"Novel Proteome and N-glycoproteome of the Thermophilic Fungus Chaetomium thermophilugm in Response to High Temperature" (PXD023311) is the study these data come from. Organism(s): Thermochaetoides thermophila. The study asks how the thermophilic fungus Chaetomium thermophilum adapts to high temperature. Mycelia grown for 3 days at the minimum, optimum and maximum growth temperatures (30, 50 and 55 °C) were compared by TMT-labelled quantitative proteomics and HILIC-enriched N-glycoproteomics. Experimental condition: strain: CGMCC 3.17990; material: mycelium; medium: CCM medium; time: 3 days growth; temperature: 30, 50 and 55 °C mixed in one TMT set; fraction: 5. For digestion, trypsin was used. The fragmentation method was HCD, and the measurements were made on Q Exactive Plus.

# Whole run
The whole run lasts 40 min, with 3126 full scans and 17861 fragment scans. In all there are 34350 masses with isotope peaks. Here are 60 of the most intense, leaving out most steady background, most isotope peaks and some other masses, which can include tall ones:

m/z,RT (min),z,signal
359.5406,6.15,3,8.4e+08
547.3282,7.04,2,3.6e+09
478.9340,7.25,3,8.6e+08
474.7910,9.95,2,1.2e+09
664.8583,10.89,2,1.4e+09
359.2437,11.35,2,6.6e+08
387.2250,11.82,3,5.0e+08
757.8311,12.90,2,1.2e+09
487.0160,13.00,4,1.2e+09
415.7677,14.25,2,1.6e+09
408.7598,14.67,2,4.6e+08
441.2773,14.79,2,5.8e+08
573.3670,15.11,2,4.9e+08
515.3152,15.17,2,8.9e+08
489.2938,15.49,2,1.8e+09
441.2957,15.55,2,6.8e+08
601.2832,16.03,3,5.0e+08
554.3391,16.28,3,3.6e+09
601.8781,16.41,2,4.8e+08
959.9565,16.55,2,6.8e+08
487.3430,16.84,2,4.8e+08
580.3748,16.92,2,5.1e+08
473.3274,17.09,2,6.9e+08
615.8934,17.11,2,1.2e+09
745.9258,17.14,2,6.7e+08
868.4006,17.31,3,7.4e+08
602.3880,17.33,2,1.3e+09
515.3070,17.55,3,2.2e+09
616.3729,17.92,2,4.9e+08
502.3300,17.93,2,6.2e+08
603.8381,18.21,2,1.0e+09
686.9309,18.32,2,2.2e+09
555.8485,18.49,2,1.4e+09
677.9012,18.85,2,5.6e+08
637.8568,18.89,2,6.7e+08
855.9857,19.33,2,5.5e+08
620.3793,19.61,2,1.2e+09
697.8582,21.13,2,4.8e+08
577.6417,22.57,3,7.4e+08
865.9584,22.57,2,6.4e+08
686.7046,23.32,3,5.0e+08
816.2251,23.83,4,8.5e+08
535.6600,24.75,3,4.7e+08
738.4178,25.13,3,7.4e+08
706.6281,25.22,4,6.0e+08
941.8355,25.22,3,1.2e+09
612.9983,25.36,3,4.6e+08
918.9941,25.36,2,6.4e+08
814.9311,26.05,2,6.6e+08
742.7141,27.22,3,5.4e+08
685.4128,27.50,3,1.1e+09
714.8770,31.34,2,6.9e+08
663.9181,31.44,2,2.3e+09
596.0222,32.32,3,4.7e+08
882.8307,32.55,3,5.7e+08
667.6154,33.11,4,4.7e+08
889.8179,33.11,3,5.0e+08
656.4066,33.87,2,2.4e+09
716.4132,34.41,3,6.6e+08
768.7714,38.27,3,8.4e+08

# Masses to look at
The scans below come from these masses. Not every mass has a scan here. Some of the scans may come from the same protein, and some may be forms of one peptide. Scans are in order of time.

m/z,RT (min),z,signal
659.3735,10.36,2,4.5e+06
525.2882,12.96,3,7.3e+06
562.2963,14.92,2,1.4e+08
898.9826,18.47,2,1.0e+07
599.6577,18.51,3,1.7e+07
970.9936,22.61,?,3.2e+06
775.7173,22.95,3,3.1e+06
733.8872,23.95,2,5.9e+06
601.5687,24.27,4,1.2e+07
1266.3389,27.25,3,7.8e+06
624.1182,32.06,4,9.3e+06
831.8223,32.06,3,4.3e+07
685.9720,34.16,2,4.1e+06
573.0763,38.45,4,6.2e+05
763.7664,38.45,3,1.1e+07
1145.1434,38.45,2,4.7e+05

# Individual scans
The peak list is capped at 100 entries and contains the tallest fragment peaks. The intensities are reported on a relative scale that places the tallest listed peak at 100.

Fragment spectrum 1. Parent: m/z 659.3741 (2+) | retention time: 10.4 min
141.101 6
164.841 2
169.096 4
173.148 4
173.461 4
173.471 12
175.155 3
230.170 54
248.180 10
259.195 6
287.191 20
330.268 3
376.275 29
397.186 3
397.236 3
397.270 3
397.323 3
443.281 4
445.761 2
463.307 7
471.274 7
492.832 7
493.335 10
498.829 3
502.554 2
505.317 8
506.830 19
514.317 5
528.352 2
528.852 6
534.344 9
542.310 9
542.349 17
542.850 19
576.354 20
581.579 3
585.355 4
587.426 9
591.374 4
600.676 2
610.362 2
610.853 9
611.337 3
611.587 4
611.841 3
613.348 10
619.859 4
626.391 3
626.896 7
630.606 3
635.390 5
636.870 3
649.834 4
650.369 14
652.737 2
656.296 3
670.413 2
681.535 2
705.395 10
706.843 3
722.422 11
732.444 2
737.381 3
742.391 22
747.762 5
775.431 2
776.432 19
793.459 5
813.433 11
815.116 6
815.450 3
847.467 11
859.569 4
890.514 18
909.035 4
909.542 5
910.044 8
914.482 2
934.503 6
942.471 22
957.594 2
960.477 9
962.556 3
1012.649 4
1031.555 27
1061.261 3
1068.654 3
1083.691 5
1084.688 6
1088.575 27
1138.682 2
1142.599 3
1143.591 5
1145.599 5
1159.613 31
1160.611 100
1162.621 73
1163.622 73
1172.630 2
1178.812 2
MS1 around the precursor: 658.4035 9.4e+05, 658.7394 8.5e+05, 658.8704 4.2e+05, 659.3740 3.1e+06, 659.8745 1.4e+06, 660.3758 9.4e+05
Peak labels: 376.275 -> y1 +K(+229.16) | 505.317 -> y2 +E | 576.354 -> y3 +A | 705.395 -> y4 +E | 776.432 -> y5 +A | 847.467 -> y6 +A | 934.503 -> y7 +S | 1031.555 -> y8 +P | 287.191 -> b1 +(+229.16)-G | 471.274 -> b3 +PS | 542.310 -> b4 +A | 613.348 -> b5 +A | 742.391 -> b6 +E | 813.433 -> b7 +A | 942.471 -> b8 +E | 259.195 -> a1 | 443.281 -> a3 | 514.317 -> a4 | 585.355 -> a5 | 650.369 -> parent-H2O^2 | 230.170 -> intact tag
Candidate: (+229.16)-GPSAAEAEK(+229.16), near certain, 99%
Source protein: NAD(P) transhydrogenase, mitochondrial (CTHT_0027680, G0S774, Chaetomium thermophilum)

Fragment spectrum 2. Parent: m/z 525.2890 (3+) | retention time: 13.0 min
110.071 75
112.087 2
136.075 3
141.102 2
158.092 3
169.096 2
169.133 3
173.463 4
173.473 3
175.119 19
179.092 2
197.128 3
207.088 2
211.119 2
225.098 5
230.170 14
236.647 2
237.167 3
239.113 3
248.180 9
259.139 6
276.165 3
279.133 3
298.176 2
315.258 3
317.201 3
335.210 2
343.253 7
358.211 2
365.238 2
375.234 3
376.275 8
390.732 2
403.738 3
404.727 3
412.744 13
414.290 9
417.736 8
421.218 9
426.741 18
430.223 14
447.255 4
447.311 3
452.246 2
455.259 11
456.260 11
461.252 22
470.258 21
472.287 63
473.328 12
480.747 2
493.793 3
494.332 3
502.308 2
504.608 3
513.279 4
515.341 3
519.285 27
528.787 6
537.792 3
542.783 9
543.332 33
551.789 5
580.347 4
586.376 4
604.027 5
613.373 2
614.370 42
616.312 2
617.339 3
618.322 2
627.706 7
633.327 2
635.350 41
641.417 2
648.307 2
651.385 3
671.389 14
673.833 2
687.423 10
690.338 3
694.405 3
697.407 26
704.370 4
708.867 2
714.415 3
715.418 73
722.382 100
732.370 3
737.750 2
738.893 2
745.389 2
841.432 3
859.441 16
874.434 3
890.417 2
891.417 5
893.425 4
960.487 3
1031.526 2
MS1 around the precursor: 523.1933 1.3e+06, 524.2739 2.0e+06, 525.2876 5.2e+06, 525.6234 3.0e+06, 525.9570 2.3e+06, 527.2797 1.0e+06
Peak labels: 175.119 -> y1 +R | 276.165 -> y2 +T | 375.234 -> y3 +V | 472.287 -> y4 +P | 236.647 -> y4^2 | 635.350 -> y5 +Y | 722.382 -> y6 +S | 859.441 -> y7 +H | 430.223 -> y7^2 | 960.487 -> y8 +T | 480.747 -> y8^2 | 1031.526 -> y9 +A | 343.253 -> b1 +(+229.16)-I | 414.290 -> b2 +A | 543.332 -> b3 +E | 614.370 -> b4 +A | 715.418 -> b5 +T | 426.741 -> b6^2 +H | 470.258 -> b7^2 +S | 551.789 -> b8^2 +Y | 158.092 -> y1-NH3 | 259.139 -> y2-NH3 | 358.211 -> y3-NH3 | 455.259 -> y4-NH3 | 617.339 -> y5-H2O | 618.322 -> y5-NH3 | 704.370 -> y6-H2O | 841.432 -> y7-H2O | 421.218 -> y7-H2O^2 | 697.407 -> b5-H2O | 417.736 -> b6-H2O^2 | 461.252 -> b7-H2O^2 | 542.783 -> b8-H2O^2 | 315.258 -> a1 | 515.341 -> a3 | 586.376 -> a4 | 687.423 -> a5 | 519.285 -> parent-H2O^3 | 169.133 -> internal PV-CO | 197.128 -> internal PV | 207.088 -> internal HS-H2O | 211.119 -> internal TH-CO | 225.098 -> internal HS | 239.113 -> internal TH | 298.176 -> internal PVT | 110.071 -> imm(H) | 112.087 -> imm(R-NH3) | 136.075 -> imm(Y) | 230.170 -> intact tag
Candidate: (+229.16)-IAEATHSYPVTR, near certain, 99%
Source protein: Putative WD repeat protein (CTHT_0047760, G0SAT9, Chaetomium thermophilum)

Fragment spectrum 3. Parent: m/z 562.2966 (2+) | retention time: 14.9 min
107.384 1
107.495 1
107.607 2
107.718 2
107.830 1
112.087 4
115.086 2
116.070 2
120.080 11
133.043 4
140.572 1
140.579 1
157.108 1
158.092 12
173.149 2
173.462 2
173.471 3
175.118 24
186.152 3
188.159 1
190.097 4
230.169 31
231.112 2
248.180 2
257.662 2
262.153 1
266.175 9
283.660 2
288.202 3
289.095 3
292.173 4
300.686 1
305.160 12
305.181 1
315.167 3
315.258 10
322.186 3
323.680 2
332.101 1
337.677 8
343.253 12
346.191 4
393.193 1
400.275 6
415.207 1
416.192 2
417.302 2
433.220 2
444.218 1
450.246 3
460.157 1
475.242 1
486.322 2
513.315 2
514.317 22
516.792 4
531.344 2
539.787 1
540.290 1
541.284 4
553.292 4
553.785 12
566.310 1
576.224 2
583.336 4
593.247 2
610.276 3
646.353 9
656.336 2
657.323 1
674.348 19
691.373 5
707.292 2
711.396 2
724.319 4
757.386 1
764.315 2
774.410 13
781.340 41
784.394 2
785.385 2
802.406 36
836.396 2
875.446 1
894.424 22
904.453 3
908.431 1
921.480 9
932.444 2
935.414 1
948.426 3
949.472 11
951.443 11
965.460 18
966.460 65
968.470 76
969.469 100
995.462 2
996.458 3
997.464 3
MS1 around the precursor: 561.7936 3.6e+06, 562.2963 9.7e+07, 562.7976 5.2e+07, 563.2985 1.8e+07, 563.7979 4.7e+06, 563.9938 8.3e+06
Peak labels: 175.118 -> y1 +R | 322.186 -> y2 +F | 450.246 -> y3 +Q | 610.276 -> y4 +C(+57.02) | 724.319 -> y5 +N | 781.340 -> y6 +G | 343.253 -> b1 +(+229.16)-L | 400.275 -> b2 +G | 514.317 -> b3 +N | 674.348 -> b4 +C(+57.02) | 802.406 -> b5 +Q | 949.472 -> b6 +F | 157.108 -> y1-H2O | 158.092 -> y1-NH3 | 305.160 -> y2-NH3 | 433.220 -> y3-NH3 | 593.247 -> y4-NH3 | 707.292 -> y5-NH3 | 764.315 -> y6-NH3 | 656.336 -> b4-H2O | 657.323 -> b4-NH3 | 784.394 -> b5-H2O | 785.385 -> b5-NH3 | 932.444 -> b6-NH3 | 315.258 -> a1 | 486.322 -> a3 | 646.353 -> a4 | 774.410 -> a5 | 921.480 -> a6 | 553.292 -> parent-H2O^2 | 553.785 -> parent-NH3^2 | 332.101 -> internal GNC(+57.02) | 460.157 -> internal GNC(+57.02)Q | 112.087 -> imm(R-NH3) | 120.080 -> imm(F) | 133.043 -> imm(C(cam)) | 230.169 -> intact tag
Candidate: (+229.16)-LGNC(+57.02)QFR, near certain, 99%
Source protein: Succinyl-CoA:3-ketoacid-coenzyme A transferase (CTHT_0017510, G0S2K1, Chaetomium thermophilum)

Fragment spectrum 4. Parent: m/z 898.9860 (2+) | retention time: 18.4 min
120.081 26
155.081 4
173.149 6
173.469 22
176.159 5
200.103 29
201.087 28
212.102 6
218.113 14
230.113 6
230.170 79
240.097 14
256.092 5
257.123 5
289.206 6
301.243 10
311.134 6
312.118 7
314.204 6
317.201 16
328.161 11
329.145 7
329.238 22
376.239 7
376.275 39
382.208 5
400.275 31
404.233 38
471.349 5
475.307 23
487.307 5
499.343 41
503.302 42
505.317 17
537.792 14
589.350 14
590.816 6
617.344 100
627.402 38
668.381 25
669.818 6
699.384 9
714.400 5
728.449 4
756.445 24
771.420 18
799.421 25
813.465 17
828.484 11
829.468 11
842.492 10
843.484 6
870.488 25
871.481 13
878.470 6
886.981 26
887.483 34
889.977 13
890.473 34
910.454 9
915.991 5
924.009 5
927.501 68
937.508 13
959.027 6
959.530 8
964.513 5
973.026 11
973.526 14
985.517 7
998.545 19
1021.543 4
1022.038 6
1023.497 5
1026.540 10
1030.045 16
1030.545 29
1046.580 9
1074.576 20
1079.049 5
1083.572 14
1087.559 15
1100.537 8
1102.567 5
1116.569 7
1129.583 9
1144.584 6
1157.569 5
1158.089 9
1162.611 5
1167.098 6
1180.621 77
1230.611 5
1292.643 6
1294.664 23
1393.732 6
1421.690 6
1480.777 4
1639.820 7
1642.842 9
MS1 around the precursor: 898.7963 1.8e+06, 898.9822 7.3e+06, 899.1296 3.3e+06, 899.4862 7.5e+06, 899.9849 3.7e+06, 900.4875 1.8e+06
Peak labels: 376.275 -> y1 +K(+229.16) | 505.317 -> y2 +E | 668.381 -> y3 +Y | 799.421 -> y4 +M | 1026.540 -> y6 +VQ | 1083.572 -> y7 +G | 1180.621 -> y8 +P | 590.816 -> y8^2 | 1294.664 -> y9 +N | 1393.732 -> y10 +V | 1480.777 -> y11 +S | 317.201 -> b1 +(+229.16)-S | 404.233 -> b2 +S | 503.302 -> b3 +V | 617.344 -> b4 +N | 714.400 -> b5 +P | 771.420 -> b6 +G | 870.488 -> b7 +V | 998.545 -> b8 +Q | 1129.583 -> b9 +M | 1292.643 -> b10 +Y | 1421.690 -> b11 +E | 487.307 -> y2-H2O | 910.454 -> y5-NH3 | 1162.611 -> y8-H2O | 289.206 -> a1 | 376.239 -> a2 | 475.307 -> a3 | 589.350 -> a4 | 842.492 -> a7 | 889.977 -> parent-H2O^2 | 890.473 -> parent-NH3^2 | 382.208 -> internal PGVQ | 230.170 -> intact tag
Candidate: (+229.16)-SSVNPGVQMYEK(+229.16), near certain, 99%
Source protein: Phosphotransferase (CTHT_0014980, G0S1V6, Chaetomium thermophilum)

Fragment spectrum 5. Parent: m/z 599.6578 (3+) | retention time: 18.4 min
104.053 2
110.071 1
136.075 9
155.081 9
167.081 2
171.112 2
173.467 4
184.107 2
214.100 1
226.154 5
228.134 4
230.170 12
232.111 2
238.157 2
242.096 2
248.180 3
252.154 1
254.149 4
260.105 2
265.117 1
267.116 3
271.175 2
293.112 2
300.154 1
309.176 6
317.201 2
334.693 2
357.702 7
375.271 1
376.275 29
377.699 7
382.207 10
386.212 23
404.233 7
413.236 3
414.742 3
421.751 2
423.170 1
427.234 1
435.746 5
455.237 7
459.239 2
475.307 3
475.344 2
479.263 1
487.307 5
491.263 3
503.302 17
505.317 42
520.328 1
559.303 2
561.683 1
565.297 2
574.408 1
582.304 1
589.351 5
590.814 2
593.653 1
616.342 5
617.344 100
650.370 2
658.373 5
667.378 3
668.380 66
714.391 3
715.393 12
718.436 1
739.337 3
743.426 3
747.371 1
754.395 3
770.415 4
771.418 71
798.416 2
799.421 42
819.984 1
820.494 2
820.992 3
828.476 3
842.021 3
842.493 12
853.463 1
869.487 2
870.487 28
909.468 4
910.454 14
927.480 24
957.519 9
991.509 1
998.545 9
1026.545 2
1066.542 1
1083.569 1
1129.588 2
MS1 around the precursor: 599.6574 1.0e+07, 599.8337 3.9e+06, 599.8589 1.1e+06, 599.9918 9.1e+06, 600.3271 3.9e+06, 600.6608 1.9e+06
The same neutral mass as scan 4, in a different charge state and at about the same time. Recurring here: that scan's b9, y1, y2, y3, y4, y6, y7 and y8^2.
Peak labels: 376.275 -> y1 +K(+229.16) | 505.317 -> y2 +E | 668.380 -> y3 +Y | 334.693 -> y3^2 | 799.421 -> y4 +M | 927.480 -> y5 +Q | 1026.545 -> y6 +V | 1083.569 -> y7 +G | 590.814 -> y8^2 +P | 317.201 -> b1 +(+229.16)-S | 404.233 -> b2 +S | 503.302 -> b3 +V | 617.344 -> b4 +N | 714.391 -> b5 +P | 771.418 -> b6 +G | 870.487 -> b7 +V | 998.545 -> b8 +Q | 1129.588 -> b9 +M | 487.307 -> y2-H2O | 650.370 -> y3-H2O | 909.468 -> y5-H2O | 910.454 -> y5-NH3 | 455.237 -> y5-H2O^2 | 1066.542 -> y7-NH3 | 582.304 -> y8-NH3^2 | 754.395 -> b6-NH3 | 853.463 -> b7-NH3 | 475.307 -> a3 | 589.351 -> a4 | 743.426 -> a6 | 842.493 -> a7 | 593.653 -> parent-H2O^3 | 155.081 -> internal PG | 228.134 -> internal VQ | 232.111 -> internal QM-CO | 254.149 -> internal PGV | 260.105 -> internal QM | 265.117 -> internal YE-CO | 293.112 -> internal YE | 382.207 -> internal PGVQ | 423.170 -> internal QMY | 104.053 -> imm(M) | 136.075 -> imm(Y) | 230.170 -> intact tag
Candidate: (+229.16)-SSVNPGVQMYEK(+229.16), near certain, 99%
Source protein: Phosphotransferase (CTHT_0014980, G0S1V6, Chaetomium thermophilum)

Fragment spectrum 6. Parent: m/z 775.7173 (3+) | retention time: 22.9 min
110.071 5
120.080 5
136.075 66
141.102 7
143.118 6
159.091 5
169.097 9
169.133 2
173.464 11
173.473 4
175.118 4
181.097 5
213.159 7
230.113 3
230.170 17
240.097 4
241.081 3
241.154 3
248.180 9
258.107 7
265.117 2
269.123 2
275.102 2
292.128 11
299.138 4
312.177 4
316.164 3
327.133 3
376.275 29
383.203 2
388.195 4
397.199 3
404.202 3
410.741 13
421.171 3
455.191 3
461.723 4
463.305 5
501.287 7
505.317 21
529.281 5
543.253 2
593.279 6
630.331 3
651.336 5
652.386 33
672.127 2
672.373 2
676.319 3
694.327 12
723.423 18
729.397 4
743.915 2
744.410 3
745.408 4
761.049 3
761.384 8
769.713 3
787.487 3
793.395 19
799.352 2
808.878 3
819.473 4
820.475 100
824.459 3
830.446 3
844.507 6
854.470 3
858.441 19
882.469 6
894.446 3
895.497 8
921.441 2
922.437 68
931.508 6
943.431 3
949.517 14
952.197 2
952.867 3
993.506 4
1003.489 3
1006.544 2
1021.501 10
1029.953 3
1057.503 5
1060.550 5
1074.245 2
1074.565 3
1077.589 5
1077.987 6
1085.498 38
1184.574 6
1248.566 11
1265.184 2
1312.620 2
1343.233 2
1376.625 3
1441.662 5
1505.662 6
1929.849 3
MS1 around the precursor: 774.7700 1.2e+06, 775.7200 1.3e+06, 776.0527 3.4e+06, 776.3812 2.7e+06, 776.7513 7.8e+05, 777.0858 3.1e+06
Peak labels: 376.275 -> y1 +K(+229.16) | 505.317 -> y2 +E | 652.386 -> y3 +F | 723.423 -> y4 +A | 820.475 -> y5 +P | 410.741 -> y5^2 | 949.517 -> y6 +E | 593.279 -> b3 +(+229.16)-M(+15.99)TD | 694.327 -> b4 +T | 793.395 -> b5 +V | 922.437 -> b6 +E | 1085.498 -> b7 +Y | 1248.566 -> b8 +Y | 1376.625 -> b9 +Q | 1505.662 -> b10 +E | 931.508 -> y6-H2O | 1060.550 -> y7-NH3 | 529.281 -> b3-CH4SO | 630.331 -> b4-CH4SO | 676.319 -> b4-H2O | 729.397 -> b5-CH4SO | 858.441 -> b6-CH4SO | 1021.501 -> b7-CH4SO | 1312.620 -> b9-CH4SO | 1441.662 -> b10-CH4SO | 894.446 -> a6 | 1057.503 -> a7 | 769.713 -> parent-H2O^3 | 141.102 -> internal PA-CO | 169.097 -> internal PA | 230.113 -> internal QE-CO | 240.097 -> internal QE-H2O | 258.107 -> internal QE | 292.128 -> internal YQ | 299.138 -> internal YY-CO | 316.164 -> internal PAF | 327.133 -> internal YY | 421.171 -> internal YQE | 455.191 -> internal YYQ | 120.080 -> imm(F) | 136.075 -> imm(Y) | 230.170 -> intact tag
Candidate: (+229.16)-M(+15.99)TDTVEYYQEPAFEK(+229.16), near certain, 99%
Source protein: Mitochondrial import inner membrane translocase subunit TIM50 (CTHT_0074700, G0SI68, Chaetomium thermophilum)

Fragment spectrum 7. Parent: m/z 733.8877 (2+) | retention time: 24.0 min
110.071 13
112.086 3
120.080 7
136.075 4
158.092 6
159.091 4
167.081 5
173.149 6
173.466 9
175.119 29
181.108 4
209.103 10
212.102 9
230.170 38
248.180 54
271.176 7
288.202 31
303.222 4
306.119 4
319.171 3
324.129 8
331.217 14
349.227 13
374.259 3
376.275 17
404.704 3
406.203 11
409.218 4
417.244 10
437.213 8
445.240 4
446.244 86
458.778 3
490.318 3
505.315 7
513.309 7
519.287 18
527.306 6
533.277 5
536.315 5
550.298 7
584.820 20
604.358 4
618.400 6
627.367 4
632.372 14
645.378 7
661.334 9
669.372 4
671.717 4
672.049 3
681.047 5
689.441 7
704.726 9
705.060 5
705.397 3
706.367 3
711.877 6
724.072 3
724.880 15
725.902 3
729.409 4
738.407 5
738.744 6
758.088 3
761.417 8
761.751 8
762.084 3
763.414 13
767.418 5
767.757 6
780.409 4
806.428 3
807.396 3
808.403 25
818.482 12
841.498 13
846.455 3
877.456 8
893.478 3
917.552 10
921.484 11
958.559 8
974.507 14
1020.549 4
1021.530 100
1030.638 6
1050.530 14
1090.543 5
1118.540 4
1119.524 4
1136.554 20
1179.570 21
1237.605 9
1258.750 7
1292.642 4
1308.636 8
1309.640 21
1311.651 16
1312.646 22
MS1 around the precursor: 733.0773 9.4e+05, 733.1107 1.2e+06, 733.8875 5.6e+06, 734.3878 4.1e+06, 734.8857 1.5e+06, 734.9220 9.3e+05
Peak labels: 175.119 -> y1 +R | 288.202 -> y2 +L | 417.244 -> y3 +E | 1021.530 -> y8 | 1136.554 -> y9 +N(+0.98) | 331.217 -> b1 +(+229.16)-T | 446.244 -> b2 +N(+0.98) | 533.277 -> b3 +S | 661.334 -> b4 +Q | 808.403 -> b5 +F | 921.484 -> b6 +I | 1050.530 -> b7 +E | 1179.570 -> b8 +E | 1292.642 -> b9 +L | 158.092 -> y1-NH3 | 271.176 -> y2-NH3 | 1118.540 -> y9-H2O | 1119.524 -> y9-NH3 | 303.222 -> a1 | 780.409 -> a5 | 724.880 -> parent-H2O^2 | 112.086 -> imm(R-NH3) | 120.080 -> imm(F) | 230.170 -> intact tag
Candidate: (+229.16)-TN(+0.98)SQFIEELR, near certain, 99%
Source protein: Phosphotransferase (CTHT_0014980, G0S1V6, Chaetomium thermophilum)

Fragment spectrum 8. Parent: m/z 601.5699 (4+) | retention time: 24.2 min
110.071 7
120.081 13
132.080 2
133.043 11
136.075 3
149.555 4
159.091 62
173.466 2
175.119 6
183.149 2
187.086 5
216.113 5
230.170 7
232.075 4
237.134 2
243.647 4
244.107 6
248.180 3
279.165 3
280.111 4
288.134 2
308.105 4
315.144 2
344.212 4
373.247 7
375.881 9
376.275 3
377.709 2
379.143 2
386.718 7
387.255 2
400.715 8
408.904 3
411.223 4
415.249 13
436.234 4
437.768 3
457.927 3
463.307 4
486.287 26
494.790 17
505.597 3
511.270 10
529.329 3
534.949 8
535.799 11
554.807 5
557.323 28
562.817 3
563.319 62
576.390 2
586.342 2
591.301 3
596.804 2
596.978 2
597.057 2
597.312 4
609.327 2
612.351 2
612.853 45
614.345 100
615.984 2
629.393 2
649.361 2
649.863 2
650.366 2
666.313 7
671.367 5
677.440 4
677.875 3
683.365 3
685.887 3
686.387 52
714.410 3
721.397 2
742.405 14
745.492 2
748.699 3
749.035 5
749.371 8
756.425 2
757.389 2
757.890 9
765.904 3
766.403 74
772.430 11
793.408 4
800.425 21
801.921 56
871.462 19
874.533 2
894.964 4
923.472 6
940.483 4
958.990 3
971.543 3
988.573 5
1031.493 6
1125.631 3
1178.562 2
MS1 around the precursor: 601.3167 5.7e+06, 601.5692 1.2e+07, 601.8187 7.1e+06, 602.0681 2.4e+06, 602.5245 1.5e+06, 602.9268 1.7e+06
Peak labels: 175.119 -> y1 +R | 745.492 -> y4 +VNK(+229.16) | 373.247 -> y4^2 | 874.533 -> y5 +E | 437.768 -> y5^2 | 988.573 -> y6 +N | 494.790 -> y6^2 | 1125.631 -> y7 +H | 563.319 -> y7^2 | 375.881 -> y7^3 | 612.853 -> y8^2 +V | 408.904 -> y8^3 | 686.387 -> y9^2 +F | 457.927 -> y9^3 | 766.403 -> y10^2 +C(+57.02) | 511.270 -> y10^3 | 801.921 -> y11^2 +A | 534.949 -> y11^3 | 894.964 -> y12^2 +W | 596.978 -> y12^3 | 923.472 -> y13^2 +G | 615.984 -> y13^3 | 958.990 -> y14^2 +A | 344.212 -> b1 +(+229.16)-N | 415.249 -> b2 +A | 486.287 -> b3 +A | 557.323 -> b4 +A | 614.345 -> b5 +G | 800.425 -> b6 +W | 871.462 -> b7 +A | 1031.493 -> b8 +C(+57.02) | 1178.562 -> b9 +F | 629.393 -> y3-NH3 | 971.543 -> y6-NH3 | 554.807 -> y7-NH3^2 | 677.875 -> y9-NH3^2 | 757.890 -> y10-NH3^2 | 793.408 -> y11-NH3^2 | 597.312 -> b5-NH3 | 387.255 -> a2 | 529.329 -> a4 | 772.430 -> a6 | 597.057 -> parent-NH3^4 | 216.113 -> internal GW-CO | 232.075 -> internal AC(+57.02) | 237.134 -> internal VH | 244.107 -> internal GW | 280.111 -> internal C(+57.02)F-CO | 308.105 -> internal C(+57.02)F | 315.144 -> internal AGW | 379.143 -> internal AC(+57.02)F | 110.071 -> imm(H) | 120.081 -> imm(F) | 133.043 -> imm(C(cam)) | 159.091 -> imm(W) | 230.170 -> intact tag
Candidate: (+229.16)-NAAAGWAC(+57.02)FVHNEVNK(+229.16)R selected as M+1, near certain, 99%
Source protein: Sulfhydryl oxidase (CTHT_0000090, G0RXR2, Chaetomium thermophilum)

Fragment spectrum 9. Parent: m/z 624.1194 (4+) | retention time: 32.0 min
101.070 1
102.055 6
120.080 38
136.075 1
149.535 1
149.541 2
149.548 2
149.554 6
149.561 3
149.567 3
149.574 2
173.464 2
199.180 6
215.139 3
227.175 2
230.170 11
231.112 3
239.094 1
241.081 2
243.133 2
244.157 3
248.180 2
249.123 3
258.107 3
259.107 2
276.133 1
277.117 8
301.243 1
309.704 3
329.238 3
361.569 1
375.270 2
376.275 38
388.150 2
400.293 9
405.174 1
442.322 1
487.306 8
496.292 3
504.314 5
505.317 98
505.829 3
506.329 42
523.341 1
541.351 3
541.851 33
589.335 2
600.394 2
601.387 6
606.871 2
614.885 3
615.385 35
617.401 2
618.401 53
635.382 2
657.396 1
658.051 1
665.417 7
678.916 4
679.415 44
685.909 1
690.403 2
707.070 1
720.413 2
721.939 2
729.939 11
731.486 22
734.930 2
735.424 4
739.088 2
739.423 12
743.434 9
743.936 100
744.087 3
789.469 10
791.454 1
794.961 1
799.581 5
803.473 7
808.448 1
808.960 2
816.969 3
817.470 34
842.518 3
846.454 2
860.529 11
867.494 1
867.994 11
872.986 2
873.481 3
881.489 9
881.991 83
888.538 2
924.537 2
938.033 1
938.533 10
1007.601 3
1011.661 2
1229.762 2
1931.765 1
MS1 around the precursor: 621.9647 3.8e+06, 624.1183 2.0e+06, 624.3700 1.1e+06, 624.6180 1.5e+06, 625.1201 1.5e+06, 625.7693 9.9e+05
Peak labels: 376.275 -> y1 +K(+229.16) | 505.317 -> y2 +E | 618.401 -> y3 +I | 309.704 -> y3^2 | 731.486 -> y4 +L | 860.529 -> y5 +E | 1007.601 -> y6 +F | 329.238 -> b1 +(+229.16)-V | 442.322 -> b2 +L | 799.581 -> b3 +K(+229.16) | 400.293 -> b3^2 | 1011.661 -> b5 +PD | 506.329 -> b5^2 | 541.851 -> b6^2 +A | 1229.762 -> b7 +F | 615.385 -> b7^2 | 679.415 -> b8^2 +Q | 743.936 -> b9^2 +E | 817.470 -> b10^2 +F | 881.991 -> b11^2 +E | 938.533 -> b12^2 +L | 487.306 -> y2-H2O | 244.157 -> y2-H2O^2 | 600.394 -> y3-H2O | 842.518 -> y5-H2O | 606.871 -> b7-NH3^2 | 734.930 -> b9-H2O^2 | 735.424 -> b9-NH3^2 | 808.960 -> b10-NH3^2 | 872.986 -> b11-H2O^2 | 873.481 -> b11-NH3^2 | 301.243 -> a1 | 199.180 -> internal LI-CO | 215.139 -> internal EL-CO | 227.175 -> internal LI | 243.133 -> internal EL | 249.123 -> internal EF-CO | 258.107 -> internal QE | 259.107 -> internal EF-H2O | 276.133 -> internal FQ | 277.117 -> internal EF | 405.174 -> internal FQE | 101.070 -> imm(Q) | 102.055 -> imm(E) | 120.080 -> imm(F) | 230.170 -> intact tag
Candidate: (+229.16)-VLK(+229.16)PDAFQEFELIEK(+229.16), near certain, 99%
Source protein: NADH-cytochrome b5 reductase (CTHT_0022690, G0S4G1, Chaetomium thermophilum)

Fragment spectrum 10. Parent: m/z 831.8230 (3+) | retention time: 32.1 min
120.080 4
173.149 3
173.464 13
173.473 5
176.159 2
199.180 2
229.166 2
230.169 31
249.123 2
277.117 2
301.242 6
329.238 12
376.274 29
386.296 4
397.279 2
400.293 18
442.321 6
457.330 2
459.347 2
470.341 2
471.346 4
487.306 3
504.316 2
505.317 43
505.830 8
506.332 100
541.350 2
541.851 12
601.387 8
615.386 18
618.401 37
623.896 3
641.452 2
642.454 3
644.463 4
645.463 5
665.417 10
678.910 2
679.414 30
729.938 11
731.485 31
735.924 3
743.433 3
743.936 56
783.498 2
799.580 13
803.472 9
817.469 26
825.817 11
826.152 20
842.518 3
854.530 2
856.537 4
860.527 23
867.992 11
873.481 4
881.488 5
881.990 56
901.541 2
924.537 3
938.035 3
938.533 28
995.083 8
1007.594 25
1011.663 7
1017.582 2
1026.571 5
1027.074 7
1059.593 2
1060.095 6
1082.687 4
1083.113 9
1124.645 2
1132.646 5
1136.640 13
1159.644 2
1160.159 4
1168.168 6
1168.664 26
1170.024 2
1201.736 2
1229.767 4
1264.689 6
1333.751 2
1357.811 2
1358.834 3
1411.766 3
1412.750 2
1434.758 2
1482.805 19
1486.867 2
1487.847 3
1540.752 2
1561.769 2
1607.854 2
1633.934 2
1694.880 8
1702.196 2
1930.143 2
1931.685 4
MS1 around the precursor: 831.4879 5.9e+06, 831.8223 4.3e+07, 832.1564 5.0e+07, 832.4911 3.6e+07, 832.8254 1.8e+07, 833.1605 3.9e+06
Same neutral mass as scan 9, in a different charge state and at about the same time. The peaks in common include scan 9's b11^2, b12^2, y1, y2, y3, y4, y5 and y6.
Peak labels: 376.274 -> y1 +K(+229.16) | 505.317 -> y2 +E | 618.401 -> y3 +I | 731.485 -> y4 +L | 860.527 -> y5 +E | 1007.594 -> y6 +F | 1136.640 -> y7 +E | 1264.689 -> y8 +Q | 1411.766 -> y9 +F | 1482.805 -> y10 +A | 1694.880 -> y12 +PD | 1026.571 -> y13^2 +K(+229.16) | 1083.113 -> y14^2 +L | 329.238 -> b1 +(+229.16)-V | 442.321 -> b2 +L | 799.580 -> b3 +K(+229.16) | 400.293 -> b3^2 | 1011.663 -> b5 +PD | 506.332 -> b5^2 | 1082.687 -> b6 +A | 541.851 -> b6^2 | 1229.767 -> b7 +F | 615.386 -> b7^2 | 1357.811 -> b8 +Q | 679.414 -> b8^2 | 1486.867 -> b9 +E | 743.936 -> b9^2 | 1633.934 -> b10 +F | 817.469 -> b10^2 | 881.990 -> b11^2 +E | 938.533 -> b12^2 +L | 995.083 -> b13^2 +I | 1059.593 -> b14^2 +E | 487.306 -> y2-H2O | 842.518 -> y5-H2O | 873.481 -> b11-NH3^2 | 301.242 -> a1 | 825.817 -> parent-H2O^3 | 826.152 -> parent-NH3^3 | 249.123 -> internal EF-CO | 277.117 -> internal EF | 471.346 -> internal LK(+229.16) | 120.080 -> imm(F) | 230.169 -> intact tag | 1027.074 -> y13^2+i
Candidate: (+229.16)-VLK(+229.16)PDAFQEFELIEK(+229.16), near certain, 99%
Source protein: NADH-cytochrome b5 reductase (CTHT_0022690, G0S4G1, Chaetomium thermophilum)

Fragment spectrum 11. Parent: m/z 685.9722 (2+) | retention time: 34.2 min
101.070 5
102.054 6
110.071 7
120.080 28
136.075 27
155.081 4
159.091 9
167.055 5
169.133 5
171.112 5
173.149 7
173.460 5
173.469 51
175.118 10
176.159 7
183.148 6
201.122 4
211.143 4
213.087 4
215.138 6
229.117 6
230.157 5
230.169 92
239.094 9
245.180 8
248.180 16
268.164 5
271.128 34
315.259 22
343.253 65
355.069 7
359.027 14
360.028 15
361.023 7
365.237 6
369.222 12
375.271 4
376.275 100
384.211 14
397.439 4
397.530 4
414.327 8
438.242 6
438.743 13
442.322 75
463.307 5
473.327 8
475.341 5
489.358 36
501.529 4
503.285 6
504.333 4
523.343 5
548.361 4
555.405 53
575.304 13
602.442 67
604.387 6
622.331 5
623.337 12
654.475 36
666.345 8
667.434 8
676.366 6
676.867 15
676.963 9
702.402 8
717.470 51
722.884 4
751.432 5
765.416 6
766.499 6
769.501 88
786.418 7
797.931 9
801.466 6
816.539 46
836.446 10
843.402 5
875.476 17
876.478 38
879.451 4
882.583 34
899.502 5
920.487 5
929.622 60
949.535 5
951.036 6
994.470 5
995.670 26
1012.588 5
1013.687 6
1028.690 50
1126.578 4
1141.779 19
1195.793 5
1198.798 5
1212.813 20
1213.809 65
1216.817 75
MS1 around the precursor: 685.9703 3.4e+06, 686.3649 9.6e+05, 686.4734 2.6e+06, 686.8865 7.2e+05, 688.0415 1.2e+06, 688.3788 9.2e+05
Peak labels: 376.275 -> y1 +K(+229.16) | 489.358 -> y2 +I | 602.442 -> y3 +L | 717.470 -> y4 +D | 816.539 -> y5 +V | 929.622 -> y6 +L | 1028.690 -> y7 +V | 343.253 -> b1 +(+229.16)-L | 442.322 -> b2 +V | 555.405 -> b3 +L | 654.475 -> b4 +V | 769.501 -> b5 +D | 882.583 -> b6 +L | 995.670 -> b7 +I | 315.259 -> a1 | 414.327 -> a2 | 676.963 -> parent-H2O^2 | 201.122 -> internal DL-CO | 229.117 -> internal DL | 230.169 -> intact tag
Candidate: (+229.16)-LVLVDLIK(+229.16), near certain, 99%
Source protein: Phosphotransferase (CTHT_0014980, G0S1V6, Chaetomium thermophilum)

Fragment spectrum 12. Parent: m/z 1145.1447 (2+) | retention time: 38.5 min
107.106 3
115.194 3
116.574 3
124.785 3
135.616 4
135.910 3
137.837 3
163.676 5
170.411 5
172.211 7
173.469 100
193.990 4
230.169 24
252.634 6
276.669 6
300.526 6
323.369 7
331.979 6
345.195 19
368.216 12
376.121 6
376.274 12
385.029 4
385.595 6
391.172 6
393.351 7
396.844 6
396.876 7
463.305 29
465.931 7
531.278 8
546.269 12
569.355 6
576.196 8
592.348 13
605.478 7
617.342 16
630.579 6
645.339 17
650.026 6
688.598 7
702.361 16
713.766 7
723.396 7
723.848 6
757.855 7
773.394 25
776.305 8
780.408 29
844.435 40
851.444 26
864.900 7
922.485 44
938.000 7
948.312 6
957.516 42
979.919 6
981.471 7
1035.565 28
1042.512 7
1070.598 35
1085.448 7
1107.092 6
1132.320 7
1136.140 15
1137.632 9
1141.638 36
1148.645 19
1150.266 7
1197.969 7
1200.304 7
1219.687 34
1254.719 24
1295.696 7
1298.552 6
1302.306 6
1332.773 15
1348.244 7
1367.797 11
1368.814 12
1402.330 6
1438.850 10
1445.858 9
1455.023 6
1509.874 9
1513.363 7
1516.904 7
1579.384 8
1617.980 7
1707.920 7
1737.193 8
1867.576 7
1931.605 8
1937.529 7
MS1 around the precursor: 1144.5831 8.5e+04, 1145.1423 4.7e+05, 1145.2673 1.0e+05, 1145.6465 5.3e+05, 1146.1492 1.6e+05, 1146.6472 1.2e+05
Peak labels: 376.274 -> y1 +K(+229.16) | 463.305 -> y2 +S | 592.348 -> y3 +E | 723.396 -> y4 +M | 780.408 -> y5 +G | 851.444 -> y6 +A | 922.485 -> y7 +A | 1035.565 -> y8 +I | 1148.645 -> y9 +L | 1219.687 -> y10 +A | 1332.773 -> y11 +I | 1445.858 -> y12 +L | 1516.904 -> y13 +A | 345.195 -> b1 +(+229.16)-D | 546.269 -> b4 +GSG | 645.339 -> b5 +V | 702.361 -> b6 +G | 773.394 -> b7 +A | 844.435 -> b8 +A | 957.516 -> b9 +L | 1070.598 -> b10 +I | 1141.638 -> b11 +A | 1254.719 -> b12 +L | 1367.797 -> b13 +I | 1438.850 -> b14 +A | 1509.874 -> b15 +A | 617.342 -> a5 | 1136.140 -> parent-H2O^2 | 230.169 -> intact tag
Candidate: (+229.16)-DGSGVGAALIALIAAGMESK(+229.16), near certain, 99%
Source protein: Phosphotransferase (CTHT_0014980, G0S1V6, Chaetomium thermophilum)

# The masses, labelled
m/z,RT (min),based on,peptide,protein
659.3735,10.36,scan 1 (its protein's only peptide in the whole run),(+229.16)-GPSAAEAEK(+229.16),"NAD(P) transhydrogenase, mitochondrial (G0S774) (rests on one peptide)"
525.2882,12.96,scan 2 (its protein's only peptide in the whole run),(+229.16)-IAEATHSYPVTR,Putative WD repeat protein (G0SAT9) (rests on one peptide)
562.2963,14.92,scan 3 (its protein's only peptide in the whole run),(+229.16)-LGNC(+57.02)QFR,Succinyl-CoA:3-ketoacid-coenzyme A transferase (G0S2K1) (rests on one peptide)
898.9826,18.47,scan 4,(+229.16)-SSVNPGVQMYEK(+229.16),Phosphotransferase (G0S1V6)
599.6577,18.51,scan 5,(+229.16)-SSVNPGVQMYEK(+229.16),Phosphotransferase (G0S1V6)
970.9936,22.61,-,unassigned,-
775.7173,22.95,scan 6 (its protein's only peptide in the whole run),(+229.16)-M(+15.99)TDTVEYYQEPAFEK(+229.16),Mitochondrial import inner membrane translocase subunit TIM50 (G0SI68) (rests on one peptide)
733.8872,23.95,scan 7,(+229.16)-TN(+0.98)SQFIEELR,Phosphotransferase (G0S1V6)
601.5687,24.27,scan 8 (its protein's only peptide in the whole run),(+229.16)-NAAAGWAC(+57.02)FVHNEVNK(+229.16)R selected as M+1,Sulfhydryl oxidase (G0RXR2) (rests on one peptide)
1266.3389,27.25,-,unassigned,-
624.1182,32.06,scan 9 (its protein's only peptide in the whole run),(+229.16)-VLK(+229.16)PDAFQEFELIEK(+229.16),NADH-cytochrome b5 reductase (G0S4G1) (rests on one peptide)
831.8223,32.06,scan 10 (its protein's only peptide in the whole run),(+229.16)-VLK(+229.16)PDAFQEFELIEK(+229.16),NADH-cytochrome b5 reductase (G0S4G1) (rests on one peptide)
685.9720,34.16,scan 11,(+229.16)-LVLVDLIK(+229.16),Phosphotransferase (G0S1V6)
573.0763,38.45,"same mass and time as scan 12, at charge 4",(+229.16)-DGSGVGAALIALIAAGMESK(+229.16),Phosphotransferase (G0S1V6)
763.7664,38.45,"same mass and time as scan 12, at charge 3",(+229.16)-DGSGVGAALIALIAAGMESK(+229.16),Phosphotransferase (G0S1V6)
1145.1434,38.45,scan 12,(+229.16)-DGSGVGAALIALIAAGMESK(+229.16),Phosphotransferase (G0S1V6)

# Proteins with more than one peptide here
- Scans 4, 5, 7, 11 and 12: 4 peptides of Phosphotransferase (CTHT_0014980, G0S1V6, Chaetomium thermophilum). These scans cover residues 291-302, 315-322, 480-499 and 511-520 of its 547 residues.